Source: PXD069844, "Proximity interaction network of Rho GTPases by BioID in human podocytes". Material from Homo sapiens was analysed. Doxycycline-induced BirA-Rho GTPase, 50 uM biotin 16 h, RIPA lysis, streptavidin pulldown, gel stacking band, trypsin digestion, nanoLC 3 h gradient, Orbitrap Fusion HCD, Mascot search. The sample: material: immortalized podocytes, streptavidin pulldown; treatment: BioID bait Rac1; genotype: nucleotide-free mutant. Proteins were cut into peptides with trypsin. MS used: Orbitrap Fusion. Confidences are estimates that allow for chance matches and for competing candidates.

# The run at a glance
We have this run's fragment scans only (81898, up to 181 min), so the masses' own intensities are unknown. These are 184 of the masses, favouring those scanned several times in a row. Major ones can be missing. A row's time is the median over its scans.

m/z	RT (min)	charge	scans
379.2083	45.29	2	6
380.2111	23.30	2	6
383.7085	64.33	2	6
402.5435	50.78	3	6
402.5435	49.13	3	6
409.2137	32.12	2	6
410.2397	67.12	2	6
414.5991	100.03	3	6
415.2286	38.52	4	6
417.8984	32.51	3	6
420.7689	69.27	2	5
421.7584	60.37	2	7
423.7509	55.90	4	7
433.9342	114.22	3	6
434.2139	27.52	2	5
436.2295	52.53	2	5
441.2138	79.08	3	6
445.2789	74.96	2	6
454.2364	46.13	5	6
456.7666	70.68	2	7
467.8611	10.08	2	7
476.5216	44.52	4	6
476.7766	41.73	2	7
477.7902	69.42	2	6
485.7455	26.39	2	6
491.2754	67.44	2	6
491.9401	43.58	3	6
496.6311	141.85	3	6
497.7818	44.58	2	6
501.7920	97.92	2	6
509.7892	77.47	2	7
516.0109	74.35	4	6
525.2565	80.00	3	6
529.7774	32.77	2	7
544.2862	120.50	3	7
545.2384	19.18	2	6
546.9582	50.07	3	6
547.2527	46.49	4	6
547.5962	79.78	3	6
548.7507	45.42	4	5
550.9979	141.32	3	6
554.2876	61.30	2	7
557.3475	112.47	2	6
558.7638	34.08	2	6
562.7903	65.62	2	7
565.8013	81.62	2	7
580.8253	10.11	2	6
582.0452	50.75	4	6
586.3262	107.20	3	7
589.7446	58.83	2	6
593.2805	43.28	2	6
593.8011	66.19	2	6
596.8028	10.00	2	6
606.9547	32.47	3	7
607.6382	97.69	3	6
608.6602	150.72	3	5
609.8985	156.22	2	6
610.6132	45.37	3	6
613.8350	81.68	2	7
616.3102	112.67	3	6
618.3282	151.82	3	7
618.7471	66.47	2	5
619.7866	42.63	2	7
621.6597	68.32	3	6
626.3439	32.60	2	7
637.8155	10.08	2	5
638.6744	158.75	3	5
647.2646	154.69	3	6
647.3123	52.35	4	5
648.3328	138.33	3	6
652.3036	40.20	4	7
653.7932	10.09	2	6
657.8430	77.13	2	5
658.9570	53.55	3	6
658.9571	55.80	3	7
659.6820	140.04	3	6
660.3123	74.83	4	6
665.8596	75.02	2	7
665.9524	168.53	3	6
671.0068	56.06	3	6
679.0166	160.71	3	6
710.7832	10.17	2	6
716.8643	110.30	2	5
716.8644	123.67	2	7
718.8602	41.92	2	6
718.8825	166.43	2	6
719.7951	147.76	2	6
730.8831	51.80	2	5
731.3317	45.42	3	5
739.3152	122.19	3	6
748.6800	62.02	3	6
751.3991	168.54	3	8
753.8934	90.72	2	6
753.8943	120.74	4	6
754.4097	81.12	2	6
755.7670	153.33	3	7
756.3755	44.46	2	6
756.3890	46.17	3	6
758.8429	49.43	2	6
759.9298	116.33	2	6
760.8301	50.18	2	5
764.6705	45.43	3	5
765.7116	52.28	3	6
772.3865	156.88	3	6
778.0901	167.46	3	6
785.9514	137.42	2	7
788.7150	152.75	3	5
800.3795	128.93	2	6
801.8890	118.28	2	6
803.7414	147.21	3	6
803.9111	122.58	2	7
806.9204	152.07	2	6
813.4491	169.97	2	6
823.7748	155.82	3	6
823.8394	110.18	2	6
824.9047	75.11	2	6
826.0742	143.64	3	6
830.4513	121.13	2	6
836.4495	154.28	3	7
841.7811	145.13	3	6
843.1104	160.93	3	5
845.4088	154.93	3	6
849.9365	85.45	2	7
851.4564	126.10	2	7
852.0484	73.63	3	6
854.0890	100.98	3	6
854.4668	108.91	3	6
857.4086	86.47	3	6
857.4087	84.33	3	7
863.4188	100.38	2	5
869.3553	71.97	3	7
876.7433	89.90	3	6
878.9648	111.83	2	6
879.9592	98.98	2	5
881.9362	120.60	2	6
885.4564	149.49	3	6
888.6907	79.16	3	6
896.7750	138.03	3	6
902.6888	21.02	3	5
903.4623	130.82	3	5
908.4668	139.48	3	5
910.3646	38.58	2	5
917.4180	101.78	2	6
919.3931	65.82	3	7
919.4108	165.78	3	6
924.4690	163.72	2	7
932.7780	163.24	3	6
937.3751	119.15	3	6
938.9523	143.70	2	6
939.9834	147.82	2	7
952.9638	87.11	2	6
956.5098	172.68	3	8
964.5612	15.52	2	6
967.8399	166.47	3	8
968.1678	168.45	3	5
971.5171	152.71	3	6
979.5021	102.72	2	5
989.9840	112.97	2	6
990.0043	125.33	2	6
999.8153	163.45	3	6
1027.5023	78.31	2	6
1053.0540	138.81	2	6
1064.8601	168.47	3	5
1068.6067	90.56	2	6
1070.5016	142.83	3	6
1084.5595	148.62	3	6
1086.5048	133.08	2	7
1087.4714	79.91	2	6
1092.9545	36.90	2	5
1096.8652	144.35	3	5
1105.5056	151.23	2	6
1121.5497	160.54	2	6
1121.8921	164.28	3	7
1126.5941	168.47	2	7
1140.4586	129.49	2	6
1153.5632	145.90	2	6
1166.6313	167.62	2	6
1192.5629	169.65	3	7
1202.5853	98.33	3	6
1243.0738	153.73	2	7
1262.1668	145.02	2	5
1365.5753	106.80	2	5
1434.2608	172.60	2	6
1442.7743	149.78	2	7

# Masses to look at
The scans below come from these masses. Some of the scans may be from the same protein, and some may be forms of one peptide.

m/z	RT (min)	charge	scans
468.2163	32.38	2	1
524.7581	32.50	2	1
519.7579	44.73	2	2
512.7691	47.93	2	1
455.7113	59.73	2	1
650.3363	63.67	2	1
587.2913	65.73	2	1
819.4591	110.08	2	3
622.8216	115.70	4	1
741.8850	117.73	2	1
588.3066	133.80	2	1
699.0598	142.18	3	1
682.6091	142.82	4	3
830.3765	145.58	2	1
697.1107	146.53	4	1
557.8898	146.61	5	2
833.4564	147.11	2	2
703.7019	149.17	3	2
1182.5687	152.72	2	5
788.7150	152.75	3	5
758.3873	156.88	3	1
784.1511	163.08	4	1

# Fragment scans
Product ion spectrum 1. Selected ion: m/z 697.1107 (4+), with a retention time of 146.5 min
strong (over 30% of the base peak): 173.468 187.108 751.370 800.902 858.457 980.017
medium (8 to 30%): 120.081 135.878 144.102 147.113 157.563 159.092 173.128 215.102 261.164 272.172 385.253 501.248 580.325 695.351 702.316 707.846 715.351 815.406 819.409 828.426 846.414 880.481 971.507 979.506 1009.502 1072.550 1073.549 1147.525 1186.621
Annotated peaks: nothing assigned
Possible sequences: no confident match

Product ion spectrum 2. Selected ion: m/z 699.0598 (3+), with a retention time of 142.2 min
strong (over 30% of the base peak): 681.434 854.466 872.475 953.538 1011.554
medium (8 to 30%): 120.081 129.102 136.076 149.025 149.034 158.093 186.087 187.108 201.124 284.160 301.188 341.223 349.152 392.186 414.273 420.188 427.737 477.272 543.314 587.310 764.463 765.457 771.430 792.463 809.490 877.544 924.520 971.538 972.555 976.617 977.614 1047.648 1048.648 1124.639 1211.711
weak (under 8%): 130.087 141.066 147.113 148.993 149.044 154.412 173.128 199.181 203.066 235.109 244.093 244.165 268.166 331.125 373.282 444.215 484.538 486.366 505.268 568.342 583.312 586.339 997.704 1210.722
Annotated peaks: 129.102 y1-H2O, 130.087 y1-NH3, 141.066 b2-H2O, 147.113 y1, 173.128 TV-CO internal, 201.124 TV internal, 203.066 SD internal, 244.093 DQ internal, 244.165 y2, 268.166 PGL internal, 284.160 y3-NH3, 301.188 y3, 331.125 SDQ internal, 341.223 y7²⁺, 414.273 y4, 427.737 b8-H2O²⁺, 444.215 LSDQ internal, 477.272 b9-H2O²⁺, 586.339 b11²⁺, 587.310 b5, 681.434 y7, 771.430 b7, 792.463 y8-NH3, 809.490 y8, 854.466 b8-H2O, 872.475 b8, 924.520 y9, 953.538 b9-H2O, 971.538 b9, 1011.554 y10, 1124.639 y11
Possible sequences:
* SALK(+58.01)ELATVLSDQPGLLGPK	0.70
Protein: Nck-associated protein 1 (NCKAP1, Q9Y2A7), if the peptide is right

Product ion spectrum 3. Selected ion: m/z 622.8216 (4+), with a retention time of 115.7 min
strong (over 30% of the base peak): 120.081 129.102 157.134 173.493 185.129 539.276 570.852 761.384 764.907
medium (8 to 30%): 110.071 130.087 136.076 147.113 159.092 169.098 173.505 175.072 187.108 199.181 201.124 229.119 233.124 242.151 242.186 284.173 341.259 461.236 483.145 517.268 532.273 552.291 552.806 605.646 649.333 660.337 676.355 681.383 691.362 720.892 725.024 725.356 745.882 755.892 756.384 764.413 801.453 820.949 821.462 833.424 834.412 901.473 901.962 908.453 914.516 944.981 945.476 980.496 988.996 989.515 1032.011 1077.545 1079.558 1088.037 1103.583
Annotated peaks: 110.071 immonium H, 120.081 immonium F, 129.102 y1-H2O, 130.087 y1-NH3, 147.113 y1, 157.134 a2, 185.129 b2, 284.173 y2, 681.383 y5, 720.892 y11²⁺, 755.892 y12-NH3²⁺, 764.413 y12²⁺, 820.949 y13²⁺, 901.473 y14²⁺, 944.981 y15²⁺, 945.476 y15²⁺ M+1, 1032.011 y17²⁺
Possible sequences:
* LALQSSSC(+58.01)LSLFRDEVFHIHK	0.99
Protein: Nck-associated protein 1 (NCKAP1, Q9Y2A7)

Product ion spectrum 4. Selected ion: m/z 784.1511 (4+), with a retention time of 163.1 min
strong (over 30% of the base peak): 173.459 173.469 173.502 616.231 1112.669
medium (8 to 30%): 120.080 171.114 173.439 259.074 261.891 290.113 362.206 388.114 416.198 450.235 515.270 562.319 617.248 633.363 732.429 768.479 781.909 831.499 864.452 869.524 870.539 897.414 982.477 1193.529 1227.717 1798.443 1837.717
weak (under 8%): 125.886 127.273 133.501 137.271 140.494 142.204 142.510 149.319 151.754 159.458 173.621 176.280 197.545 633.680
Annotated peaks: 171.114 b2, 362.206 y3, 416.198 b4, 515.270 b5, 562.319 y5, 616.231 PC(+58.01)EID internal, 633.363 y6, 732.429 y7, 831.499 y8, 864.452 y16²⁺, 1112.669 y11
Possible sequences:
* VAMNVYELSSAAGLPC(+58.01)EIDPALVVALSSQK	0.90
Protein: Nck-associated protein 1 (NCKAP1, Q9Y2A7)

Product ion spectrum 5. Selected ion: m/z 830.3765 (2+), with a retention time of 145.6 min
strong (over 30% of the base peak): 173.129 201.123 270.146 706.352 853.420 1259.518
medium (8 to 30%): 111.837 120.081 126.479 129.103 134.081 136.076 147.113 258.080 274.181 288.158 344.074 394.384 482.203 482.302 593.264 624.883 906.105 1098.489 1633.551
Annotated peaks: 120.081 immonium F, 129.103 y1-H2O, 147.113 y1, 173.129 a2, 201.123 b2, 270.146 b3-H2O, 288.158 b3, 593.264 y5, 706.352 y6, 853.420 y7, 1098.489 y9, 1259.518 y10
Possible sequences:
* SLSLC(+58.01)NMFLDEMAK	0.99
Protein: Nck-associated protein 1 (NCKAP1, Q9Y2A7)

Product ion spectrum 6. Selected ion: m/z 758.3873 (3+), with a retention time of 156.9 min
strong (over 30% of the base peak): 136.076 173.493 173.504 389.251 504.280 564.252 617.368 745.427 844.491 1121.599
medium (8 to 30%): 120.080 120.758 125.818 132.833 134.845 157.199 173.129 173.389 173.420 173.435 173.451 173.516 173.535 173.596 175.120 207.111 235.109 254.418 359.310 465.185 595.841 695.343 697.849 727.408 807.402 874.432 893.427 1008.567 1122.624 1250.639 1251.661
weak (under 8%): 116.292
Annotated peaks: 136.076 immonium Y, 175.120 y1, 207.111 a2, 235.109 b2, 389.251 y3, 465.185 b4-H2O, 504.280 y4, 564.252 b5-H2O, 617.368 y5, 695.343 b6, 727.408 y6-H2O, 745.427 y6, 844.491 y7, 1121.599 y9, 1250.639 y10
Possible sequences:
* AYM(+15.99)TVLQSIENYVQIDITR	0.99
Protein: Nck-associated protein 1 (NCKAP1, Q9Y2A7)

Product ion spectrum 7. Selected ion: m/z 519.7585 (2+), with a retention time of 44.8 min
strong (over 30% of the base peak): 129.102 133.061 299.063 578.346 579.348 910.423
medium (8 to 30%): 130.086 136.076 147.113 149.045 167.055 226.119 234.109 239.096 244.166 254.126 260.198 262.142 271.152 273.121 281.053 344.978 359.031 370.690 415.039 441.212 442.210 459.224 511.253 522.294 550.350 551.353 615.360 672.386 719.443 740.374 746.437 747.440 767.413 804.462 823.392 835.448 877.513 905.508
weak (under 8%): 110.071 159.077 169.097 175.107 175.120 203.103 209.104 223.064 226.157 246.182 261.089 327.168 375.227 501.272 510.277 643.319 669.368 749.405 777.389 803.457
Annotated peaks: 129.102 y1-H2O, 130.086 y1-NH3, 147.113 y1, 262.142 y2, 375.227 y3, 511.253 p-NH3²⁺, 522.294 y4, 777.389 b7, 823.392 y7, 910.423 y8
Possible sequences:
* KSADDFIDK	0.90
Protein: Nck-associated protein 1 (NCKAP1, Q9Y2A7)

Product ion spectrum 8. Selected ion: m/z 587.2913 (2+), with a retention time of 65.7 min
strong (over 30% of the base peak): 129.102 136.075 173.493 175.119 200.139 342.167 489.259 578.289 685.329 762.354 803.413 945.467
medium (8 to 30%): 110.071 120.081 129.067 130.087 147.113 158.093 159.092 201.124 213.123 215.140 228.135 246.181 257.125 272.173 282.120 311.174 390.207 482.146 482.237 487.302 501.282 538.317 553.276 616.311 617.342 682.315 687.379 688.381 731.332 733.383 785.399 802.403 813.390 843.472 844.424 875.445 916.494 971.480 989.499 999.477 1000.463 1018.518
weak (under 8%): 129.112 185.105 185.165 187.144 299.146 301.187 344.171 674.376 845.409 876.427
Annotated peaks: 158.093 y1-NH3, 159.092 immonium W, 175.119 y1, 185.105 b1, 282.120 b2-NH3, 299.146 b2, 344.171 y2-NH3, 482.237 b4-NH3, 489.259 y3, 553.276 b5-NH3, 578.289 p-H2O²⁺, 685.329 b6, 762.354 y6, 785.399 a7, 813.390 b7, 875.445 y7, 971.480 y8-H2O, 989.499 y8, 999.477 b8
Possible sequences:
* (+27.99)-RNLSADQWR	0.85
Protein: Nck-associated protein 1 (NCKAP1, Q9Y2A7)

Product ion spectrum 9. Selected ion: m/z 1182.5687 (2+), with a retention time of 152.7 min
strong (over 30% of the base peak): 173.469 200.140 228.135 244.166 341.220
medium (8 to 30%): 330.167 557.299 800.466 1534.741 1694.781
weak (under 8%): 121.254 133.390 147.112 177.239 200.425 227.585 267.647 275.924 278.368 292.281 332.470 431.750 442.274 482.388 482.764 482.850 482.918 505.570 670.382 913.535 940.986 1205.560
Annotated peaks: 147.112 y1, 200.140 a2, 228.135 b2, 244.166 y2, 330.167 ITD internal, 341.220 b3, 442.274 b4, 557.299 b5, 670.382 b6, 800.466 y7, 913.535 y8, 1694.781 y14
Possible sequences:
* NLITDIC(+58.01)TEQC(+58.01)TLSDQLLPK	0.90
Protein: Nck-associated protein 1 (NCKAP1, Q9Y2A7)

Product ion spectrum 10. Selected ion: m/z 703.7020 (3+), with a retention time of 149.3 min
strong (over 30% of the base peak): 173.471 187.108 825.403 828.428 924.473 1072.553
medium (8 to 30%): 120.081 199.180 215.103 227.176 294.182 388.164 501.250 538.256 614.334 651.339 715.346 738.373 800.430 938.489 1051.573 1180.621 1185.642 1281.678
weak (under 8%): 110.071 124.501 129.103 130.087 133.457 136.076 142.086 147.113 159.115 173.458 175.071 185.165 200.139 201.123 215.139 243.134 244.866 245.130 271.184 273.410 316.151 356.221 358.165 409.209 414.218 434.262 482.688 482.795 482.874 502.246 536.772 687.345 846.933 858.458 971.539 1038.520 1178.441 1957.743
Annotated peaks: 110.071 immonium H, 120.081 immonium F, 129.103 y1-H2O, 130.087 y1-NH3, 136.076 immonium Y, 147.113 y1, 175.071 SS internal, 187.108 a2, 201.123 LS internal, 215.103 b2, 215.139 IE-CO internal, 243.134 IE internal, 245.130 PF internal, 294.182 y2, 358.165 IED internal, 388.164 SYH internal, 409.209 y3, 414.218 YHI internal, 501.250 LSYH internal, 536.772 b9²⁺, 538.256 y4, 651.339 y5, 687.345 a6, 715.346 b6, 738.373 y6, 800.430 a7, 825.403 y7, 828.428 b7, 924.473 y8, 1072.553 b9, 1185.642 b10, 1281.678 y11
Possible sequences:
* DVLSYHIPFLVSSIEDFK	0.99
Protein: Nck-associated protein 1 (NCKAP1, Q9Y2A7)

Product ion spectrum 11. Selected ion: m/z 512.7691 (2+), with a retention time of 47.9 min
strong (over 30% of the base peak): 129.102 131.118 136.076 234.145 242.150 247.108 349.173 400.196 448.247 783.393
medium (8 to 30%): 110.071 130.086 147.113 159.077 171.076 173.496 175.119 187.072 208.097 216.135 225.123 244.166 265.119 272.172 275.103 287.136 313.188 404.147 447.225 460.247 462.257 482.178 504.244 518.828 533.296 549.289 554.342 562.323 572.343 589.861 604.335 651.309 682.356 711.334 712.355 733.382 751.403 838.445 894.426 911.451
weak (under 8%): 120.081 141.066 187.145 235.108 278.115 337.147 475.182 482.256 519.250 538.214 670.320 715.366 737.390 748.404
Annotated peaks: 129.102 y1-H2O, 130.086 y1-NH3, 136.076 immonium Y, 147.113 y1, 216.135 y2-H2O, 225.123 b2-NH3, 234.145 y2, 242.150 b2, 313.188 b3, 447.225 y8-H2O²⁺, 448.247 y4, 549.289 y5, 712.355 y6, 783.393 y7, 894.426 y8-NH3, 911.451 y8
Possible sequences:
* LQAYTS(+27.99)VSK	0.85
Protein: Nck-associated protein 1 (NCKAP1, Q9Y2A7)

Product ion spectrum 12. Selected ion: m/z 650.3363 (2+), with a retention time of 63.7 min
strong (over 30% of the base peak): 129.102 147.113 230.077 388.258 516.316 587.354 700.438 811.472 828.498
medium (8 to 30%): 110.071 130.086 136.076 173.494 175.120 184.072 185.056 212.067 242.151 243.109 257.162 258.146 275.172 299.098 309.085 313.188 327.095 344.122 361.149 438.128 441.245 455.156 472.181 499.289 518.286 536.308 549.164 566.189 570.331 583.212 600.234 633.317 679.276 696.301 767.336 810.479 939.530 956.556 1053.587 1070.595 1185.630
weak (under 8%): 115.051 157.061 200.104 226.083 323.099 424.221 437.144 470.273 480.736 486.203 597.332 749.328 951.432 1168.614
Annotated peaks: 129.102 y1-H2O, 130.086 y1-NH3, 147.113 y1, 200.104 AQ internal, 212.067 b2-H2O, 230.077 b2, 242.151 QL internal, 243.109 NQ internal, 257.162 y2-H2O, 258.146 y2-NH3, 275.172 y2, 313.188 QLA internal, 327.095 b3-NH3, 344.122 b3, 388.258 y3, 441.245 QQLA internal, 455.156 b4-NH3, 470.273 y8-NH3²⁺, 472.181 b4, 499.289 y4-NH3, 516.316 y4, 570.331 y5-NH3, 583.212 b5-NH3, 587.354 y5, 600.234 b5, 696.301 b6-NH3, 700.438 y6, 767.336 b7-NH3, 811.472 y7-NH3, 828.498 y7, 939.530 y8-NH3, 956.556 y8, 1070.595 y9, 1185.630 y10
Possible sequences:
* NN(+0.98)NQQLAQLQK	0.90
* N(+0.98)NNQQLAQLQK	0.10
The peaks do not settle the modification site.
Protein: Nck-associated protein 1 (NCKAP1, Q9Y2A7)

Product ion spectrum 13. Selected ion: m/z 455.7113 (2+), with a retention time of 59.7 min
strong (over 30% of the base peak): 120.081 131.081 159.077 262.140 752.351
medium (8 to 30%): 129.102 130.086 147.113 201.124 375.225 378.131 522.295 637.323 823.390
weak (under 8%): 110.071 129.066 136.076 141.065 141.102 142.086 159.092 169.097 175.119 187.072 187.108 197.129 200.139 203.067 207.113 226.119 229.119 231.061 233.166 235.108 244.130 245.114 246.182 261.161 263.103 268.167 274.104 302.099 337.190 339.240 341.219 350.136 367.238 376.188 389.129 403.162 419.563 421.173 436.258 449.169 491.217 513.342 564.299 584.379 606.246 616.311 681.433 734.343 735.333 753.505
Compared with scan 7, this peptide measures about 128.09 Da lighter. Recurring here: scan 7's y1, y2, y3, y4 and y7.
Annotated peaks: 120.081 immonium F, 129.102 y1-H2O, 130.086 y1-NH3, 131.081 a2, 141.065 b2-H2O, 147.113 y1, 159.077 b2, 187.072 AD internal, 201.124 ID-CO internal, 203.067 DD-CO internal, 229.119 ID internal, 231.061 DD internal, 233.166 FI-CO internal, 235.108 DF-CO internal, 244.130 y2-H2O, 245.114 y2-NH3, 261.161 FI internal, 262.140 y2, 263.103 DF internal, 274.104 b3, 302.099 ADD internal, 375.225 y3, 376.188 DFI internal, 378.131 DDF internal, 389.129 b4, 449.169 ADDF internal, 491.217 DDFI internal, 522.295 y4, 637.323 y5, 734.343 y6-H2O, 735.333 y6-NH3, 752.351 y6, 823.390 y7
Possible sequences:
* SADDFIDK	0.99
Protein: Nck-associated protein 1 (NCKAP1, Q9Y2A7)

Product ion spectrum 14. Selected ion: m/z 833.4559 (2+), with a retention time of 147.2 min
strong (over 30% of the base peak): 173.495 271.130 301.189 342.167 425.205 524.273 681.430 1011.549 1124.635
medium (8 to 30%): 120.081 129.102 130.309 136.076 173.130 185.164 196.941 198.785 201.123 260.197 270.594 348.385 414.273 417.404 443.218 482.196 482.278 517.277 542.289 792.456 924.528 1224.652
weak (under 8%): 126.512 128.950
Annotated peaks: 129.102 y1-H2O, 173.130 TV-CO internal, 201.123 TV internal, 271.130 b2, 301.189 y3, 342.167 b3, 414.273 y4, 425.205 b4-H2O, 443.218 b4, 524.273 b5-H2O, 542.289 b5, 681.430 y7, 792.456 y8-NH3, 924.528 y9, 1011.549 y10, 1124.635 y11
Possible sequences:
* (+27.99)-ELATVLSDQPGLLGPK	0.90
Protein: Nck-associated protein 1 (NCKAP1, Q9Y2A7)

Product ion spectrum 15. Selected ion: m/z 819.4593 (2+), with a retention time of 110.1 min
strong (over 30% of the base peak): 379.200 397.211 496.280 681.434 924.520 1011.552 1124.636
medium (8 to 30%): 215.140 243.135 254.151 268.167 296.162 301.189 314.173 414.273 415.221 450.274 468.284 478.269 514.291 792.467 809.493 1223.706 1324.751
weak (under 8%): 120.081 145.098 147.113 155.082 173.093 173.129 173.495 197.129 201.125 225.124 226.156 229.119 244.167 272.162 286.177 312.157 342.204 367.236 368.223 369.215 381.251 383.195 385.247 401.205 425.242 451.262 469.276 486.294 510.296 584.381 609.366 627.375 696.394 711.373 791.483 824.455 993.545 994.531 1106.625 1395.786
Relative to scan 14, this peptide measures about 27.99 Da lighter. The peaks in common include scan 14's y3, y4, y7, y9, y10 and y11. Shifted by that mass: that scan's b2 to 243.135, b3 to 314.173, b4 to 415.221, b5 to 514.291.
Annotated peaks: 145.098 AT-CO internal, 147.113 y1, 155.082 PG internal, 173.093 AT internal, 173.129 TV-CO internal, 201.125 TV internal, 215.140 a2, 225.124 b2-H2O, 226.156 y2-H2O, 243.135 b2, 244.167 y2, 254.151 ATV-H2O internal, 268.167 PGL internal, 272.162 ATV internal, 286.177 a3, 296.162 b3-H2O, 301.189 y3, 314.173 b3, 381.251 PGLL internal, 385.247 LATV internal, 397.211 b4-H2O, 414.273 y4, 415.221 b4, 486.294 a5, 496.280 b5-H2O, 514.291 b5, 584.381 y6, 609.366 b6-H2O, 627.375 b6, 681.434 y7, 696.394 b7-H2O, 792.467 y8-NH3, 809.493 y8, 924.520 y9, 993.545 y10-H2O, 994.531 y10-NH3, 1011.552 y10, 1106.625 y11-H2O, 1124.636 y11, 1223.706 y12, 1324.751 y13, 1395.786 y14
Possible sequences:
* ELATVLSDQPGLLGPK	0.99
Protein: Nck-associated protein 1 (NCKAP1, Q9Y2A7)

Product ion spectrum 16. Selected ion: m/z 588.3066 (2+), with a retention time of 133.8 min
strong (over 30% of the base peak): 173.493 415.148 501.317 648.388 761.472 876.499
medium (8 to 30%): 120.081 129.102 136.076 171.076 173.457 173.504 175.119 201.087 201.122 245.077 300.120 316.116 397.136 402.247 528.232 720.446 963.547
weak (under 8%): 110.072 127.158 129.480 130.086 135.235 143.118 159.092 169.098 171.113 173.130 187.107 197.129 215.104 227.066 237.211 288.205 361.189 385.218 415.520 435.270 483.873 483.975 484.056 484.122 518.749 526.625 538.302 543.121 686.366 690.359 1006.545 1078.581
Annotated peaks: 120.081 immonium F, 171.076 b2, 175.119 y1, 201.087 AE internal, 227.066 ED-H2O internal, 245.077 ED internal, 288.205 y2, 300.120 b3, 316.116 AED internal, 361.189 FVN internal, 385.218 y3-NH3, 397.136 b4-H2O, 402.247 y3, 415.148 b4, 501.317 y4, 528.232 b5, 648.388 y5, 761.472 y6, 876.499 y7
Possible sequences:
* (+27.99)-AAEDLFVNIR	0.90
Protein: Nck-associated protein 1 (NCKAP1, Q9Y2A7)

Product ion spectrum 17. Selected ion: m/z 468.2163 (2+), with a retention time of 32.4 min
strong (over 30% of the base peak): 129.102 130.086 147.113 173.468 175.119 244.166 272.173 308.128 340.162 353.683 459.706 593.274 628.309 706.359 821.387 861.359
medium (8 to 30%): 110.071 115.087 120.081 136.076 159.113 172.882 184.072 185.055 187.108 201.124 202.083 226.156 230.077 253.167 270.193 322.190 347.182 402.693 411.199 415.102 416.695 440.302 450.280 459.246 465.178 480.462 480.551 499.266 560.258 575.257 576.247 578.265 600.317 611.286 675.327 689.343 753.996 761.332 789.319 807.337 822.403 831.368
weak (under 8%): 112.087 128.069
Annotated peaks: 112.087 immonium R-NH3, 129.102 y1-H2O, 130.086 y1-NH3, 147.113 y1, 202.083 a2, 230.077 b2, 308.128 y2, 353.683 y5²⁺, 411.199 y6²⁺, 459.706 p-NH3²⁺, 499.266 b4, 575.257 y4-H2O, 576.247 y4-NH3, 593.274 y4, 600.317 a5, 611.286 b5-NH3, 628.309 b5, 706.359 y5, 761.332 a6, 789.319 b6, 821.387 y6
Possible sequences:
* NDIREC(+58.01)K	0.99
Protein: Nck-associated protein 1 (NCKAP1, Q9Y2A7)

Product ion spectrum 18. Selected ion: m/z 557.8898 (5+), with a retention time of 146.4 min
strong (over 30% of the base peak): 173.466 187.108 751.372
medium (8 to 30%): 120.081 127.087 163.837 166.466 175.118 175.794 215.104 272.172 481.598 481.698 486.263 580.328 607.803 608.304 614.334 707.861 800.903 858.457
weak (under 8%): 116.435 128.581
Annotated peaks: 120.081 immonium F, 175.118 y1, 187.108 a2, 215.104 b2, 272.172 y2, 607.803 y9²⁺, 608.304 y9²⁺ M+1, 707.861 y11²⁺, 751.372 y12²⁺, 800.903 y13²⁺
Possible sequences:
* DVLSYHIPFLVSSIEDFK(+58.01)DHIPR	0.30
Protein: Nck-associated protein 1 (NCKAP1, Q9Y2A7), if the peptide is right

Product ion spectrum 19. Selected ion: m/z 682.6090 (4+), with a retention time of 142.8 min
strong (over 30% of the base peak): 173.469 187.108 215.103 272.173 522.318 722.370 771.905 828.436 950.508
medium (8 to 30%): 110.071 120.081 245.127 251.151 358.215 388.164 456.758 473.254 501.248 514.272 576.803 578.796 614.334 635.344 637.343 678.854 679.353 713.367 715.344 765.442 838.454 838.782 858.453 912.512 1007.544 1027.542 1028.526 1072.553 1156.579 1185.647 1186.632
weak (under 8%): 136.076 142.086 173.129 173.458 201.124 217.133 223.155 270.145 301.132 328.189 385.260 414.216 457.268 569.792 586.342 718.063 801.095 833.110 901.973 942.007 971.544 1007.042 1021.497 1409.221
Compared with scan 10, the neutral mass is about 618.32 Da heavier. Shared peaks include that scan's b2, b6, b7, b9 and b10. Moved by the same mass: that scan's y1 to 765.442 (y6 here), y2 to 912.512 (y7 here), y3 to 1027.542 (y8 here), y4 to 1156.579 (y9 here).
Annotated peaks: 110.071 immonium H, 120.081 immonium F, 136.076 immonium Y, 173.129 LS-CO internal, 187.108 a2, 201.124 LS internal, 215.103 b2, 223.155 HI-CO internal, 251.151 HI internal, 272.173 y2, 301.132 YH internal, 328.189 b3, 358.215 IPF internal, 385.260 y3, 388.164 SYH internal, 414.216 YHI internal, 456.758 y7²⁺, 501.248 LSYH internal, 514.272 y8²⁺, 522.318 y4, 569.792 y9-H2O²⁺, 578.796 y9²⁺, 635.344 y10²⁺, 637.343 y5, 678.854 y11²⁺, 679.353 y11²⁺ M+1, 713.367 y12-H2O²⁺, 715.344 b6, 722.370 y12²⁺, 765.442 y6, 771.905 y13²⁺, 828.436 b7, 838.454 y21³⁺, 838.782 y21³⁺ M+1, 901.973 y15²⁺, 912.512 y7, 942.007 y16-NH3²⁺, 950.508 y16²⁺, 1007.042 y17²⁺, 1007.544 y17²⁺ M+1, 1027.542 y8, 1072.553 b9, 1156.579 y9, 1185.647 b10
Possible sequences:
* DVLSYHIPFLVSSIEDFKDHIPR	0.99
Protein: Nck-associated protein 1 (NCKAP1, Q9Y2A7)

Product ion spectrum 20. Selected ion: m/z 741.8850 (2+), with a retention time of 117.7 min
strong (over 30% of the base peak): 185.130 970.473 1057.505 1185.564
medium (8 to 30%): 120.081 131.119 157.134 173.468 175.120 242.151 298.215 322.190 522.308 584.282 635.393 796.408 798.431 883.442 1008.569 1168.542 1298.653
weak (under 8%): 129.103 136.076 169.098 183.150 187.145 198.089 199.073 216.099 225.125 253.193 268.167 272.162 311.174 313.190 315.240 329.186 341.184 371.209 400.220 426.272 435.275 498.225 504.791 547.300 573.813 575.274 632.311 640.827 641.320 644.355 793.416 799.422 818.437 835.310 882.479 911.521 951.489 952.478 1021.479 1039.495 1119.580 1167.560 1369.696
Annotated peaks: 120.081 immonium F, 157.134 a2, 175.120 y1, 185.130 b2, 198.089 QS-H2O internal, 216.099 QS internal, 242.151 LQ internal, 298.215 b3, 311.174 LQS-H2O internal, 313.190 ALQ internal, 322.190 y2, 329.186 LQS internal, 400.220 ALQS internal, 426.272 b4, 435.275 y3, 522.308 y4, 584.282 y10-H2O²⁺, 635.393 y5, 640.827 y11-H2O²⁺, 641.320 y11-NH3²⁺, 796.408 y6, 883.442 y7, 970.473 y8, 1039.495 y9-H2O, 1057.505 y9, 1167.560 y10-H2O, 1168.542 y10-NH3, 1185.564 y10, 1298.653 y11, 1369.696 y12
Possible sequences:
* LALQSSSC(+58.01)LSLFR	0.99
Protein: Nck-associated protein 1 (NCKAP1, Q9Y2A7)
Probably mixed in: ASPSPTDPVVPAVPIGPPPAGFR [z=3] - 547.300 y5, 644.355 y6, 798.431 y8, 911.521 y9, 951.489 b10, 1008.569 y10, 1119.580 b12

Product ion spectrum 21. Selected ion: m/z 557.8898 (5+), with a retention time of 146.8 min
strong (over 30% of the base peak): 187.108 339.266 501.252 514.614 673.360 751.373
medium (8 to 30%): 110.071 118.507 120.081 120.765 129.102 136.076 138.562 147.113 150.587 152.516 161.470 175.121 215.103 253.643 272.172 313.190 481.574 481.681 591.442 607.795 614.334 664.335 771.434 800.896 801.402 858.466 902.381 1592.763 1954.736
Annotated peaks: 110.071 immonium H, 120.081 immonium F, 136.076 immonium Y, 175.121 y1, 187.108 a2, 215.103 b2, 272.172 y2, 501.252 y12³⁺, 607.795 y9²⁺, 664.335 y10²⁺, 751.373 y12²⁺, 800.896 y13²⁺, 801.402 y13²⁺ M+1
Possible sequences:
* DVLSYHIPFLVSSIEDFK(+58.01)DHIPR	0.35
Protein: Nck-associated protein 1 (NCKAP1, Q9Y2A7), if the peptide is right

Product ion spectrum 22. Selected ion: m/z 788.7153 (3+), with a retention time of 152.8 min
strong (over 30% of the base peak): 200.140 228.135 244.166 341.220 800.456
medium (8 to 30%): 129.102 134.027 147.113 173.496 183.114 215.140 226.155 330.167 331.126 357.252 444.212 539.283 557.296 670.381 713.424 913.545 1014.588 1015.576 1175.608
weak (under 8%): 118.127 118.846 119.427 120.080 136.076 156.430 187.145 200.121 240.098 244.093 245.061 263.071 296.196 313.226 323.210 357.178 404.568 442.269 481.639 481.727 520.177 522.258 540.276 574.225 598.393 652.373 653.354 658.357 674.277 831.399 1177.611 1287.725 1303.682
Same neutral mass as scan 9, at another charge and at about the same time. Shared peaks include scan 9's b3, b4, b5, b6, y1, y2, y7 and y8.
Annotated peaks: 129.102 y1-H2O, 147.113 y1, 187.145 IT-CO internal, 200.140 a2, 215.140 IT internal, 226.155 y2-H2O, 228.135 b2, 244.093 DQ internal, 244.166 y2, 245.061 C(+58.01)T-H2O internal, 263.071 C(+58.01)T internal, 313.226 a3, 323.210 b3-H2O, 330.167 ITD internal, 331.126 SDQ internal, 341.220 b3, 357.178 DQL internal, 357.252 y3, 442.269 b4, 444.212 LSDQ internal, 520.177 C(+58.01)TEQ internal, 539.283 b5-H2O, 540.276 b5-NH3, 557.296 b5, 598.393 y5, 652.373 b6-H2O, 653.354 b6-NH3, 670.381 b6, 713.424 y6, 800.456 y7, 831.399 b7, 913.545 y8, 1014.588 y9, 1175.608 y10, 1303.682 y11
Possible sequences:
* NLITDIC(+58.01)TEQC(+58.01)TLSDQLLPK	0.99
Protein: Nck-associated protein 1 (NCKAP1, Q9Y2A7)

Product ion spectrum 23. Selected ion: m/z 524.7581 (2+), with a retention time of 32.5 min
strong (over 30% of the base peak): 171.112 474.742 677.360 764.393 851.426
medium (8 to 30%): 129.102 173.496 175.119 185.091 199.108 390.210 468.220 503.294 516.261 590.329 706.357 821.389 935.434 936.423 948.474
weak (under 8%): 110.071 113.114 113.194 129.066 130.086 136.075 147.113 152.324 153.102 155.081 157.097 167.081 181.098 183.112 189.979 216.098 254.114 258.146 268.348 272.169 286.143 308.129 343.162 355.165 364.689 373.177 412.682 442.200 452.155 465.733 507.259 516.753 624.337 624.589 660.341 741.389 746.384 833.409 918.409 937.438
Against scan 17, the neutral mass is about 113.08 Da heavier. The peaks in common include that scan's y1, y2, y5 and y6. Moved by the same mass: scan 17's b2 to 343.162 (b3 here), b5 to 741.389 (b6 here).
Annotated peaks: 129.102 y1-H2O, 130.086 y1-NH3, 147.113 y1, 308.129 y2, 343.162 b3, 468.220 y7²⁺, 706.357 y5, 741.389 b6, 821.389 y6, 918.409 y7-NH3, 935.434 y7
Possible sequences:
* INDIREC(+58.01)K	0.98
Protein: Nck-associated protein 1 (NCKAP1, Q9Y2A7)
Probably mixed in: TPSSSSLSQR [z=2] - 175.119 y1, 199.108 b2, 286.143 b3, 390.210 y3, 503.294 y4, 590.329 y5, 677.360 y6, 764.393 y7, 851.426 y8, 948.474 y9

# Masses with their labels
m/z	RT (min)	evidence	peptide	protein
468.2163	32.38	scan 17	NDIREC(+58.01)K	NCKAP1
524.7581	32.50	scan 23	INDIREC(+58.01)K	NCKAP1
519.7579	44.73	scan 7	KSADDFIDK	NCKAP1
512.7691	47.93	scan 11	LQAYTS(+27.99)VSK	NCKAP1
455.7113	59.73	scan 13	SADDFIDK	NCKAP1
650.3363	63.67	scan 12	NN(+0.98)NQQLAQLQK (site uncertain)	NCKAP1
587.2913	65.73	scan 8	(+27.99)-RNLSADQWR	NCKAP1
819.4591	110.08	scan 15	ELATVLSDQPGLLGPK	NCKAP1
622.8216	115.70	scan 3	LALQSSSC(+58.01)LSLFRDEVFHIHK	NCKAP1
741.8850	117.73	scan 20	LALQSSSC(+58.01)LSLFR	NCKAP1
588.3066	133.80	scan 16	(+27.99)-AAEDLFVNIR	NCKAP1
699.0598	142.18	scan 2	SALK(+58.01)ELATVLSDQPGLLGPK (uncertain)	NCKAP1, if the peptide is right
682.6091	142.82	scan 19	DVLSYHIPFLVSSIEDFKDHIPR	NCKAP1
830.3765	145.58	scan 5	SLSLC(+58.01)NMFLDEMAK	NCKAP1
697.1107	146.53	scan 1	not assigned	-
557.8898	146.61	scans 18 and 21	DVLSYHIPFLVSSIEDFK(+58.01)DHIPR (only a guess)	NCKAP1, if the peptide is right
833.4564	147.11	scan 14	(+27.99)-ELATVLSDQPGLLGPK	NCKAP1
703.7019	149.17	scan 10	DVLSYHIPFLVSSIEDFK	NCKAP1
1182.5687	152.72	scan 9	NLITDIC(+58.01)TEQC(+58.01)TLSDQLLPK	NCKAP1
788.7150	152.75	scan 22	NLITDIC(+58.01)TEQC(+58.01)TLSDQLLPK	NCKAP1
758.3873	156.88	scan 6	AYM(+15.99)TVLQSIENYVQIDITR	NCKAP1
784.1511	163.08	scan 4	VAMNVYELSSAAGLPC(+58.01)EIDPALVVALSSQK	NCKAP1

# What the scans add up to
- Scans 3, 4, 5, 6, 7, 8, 9, 10, 11, 12, 13, 14, 15, 16, 17, 19, 20, 22 and 23: 17 peptides of Nck-associated protein 1 (NCKAP1, Q9Y2A7). These scans cover residues 71-81, 217-225, 285-315, 321-328, 352-367, 395-403, 493-501, 595-608, 612-631, 745-763, 926-948 and 954-983 of its 1128 residues. Scans 2, 18 and 21 may belong here too.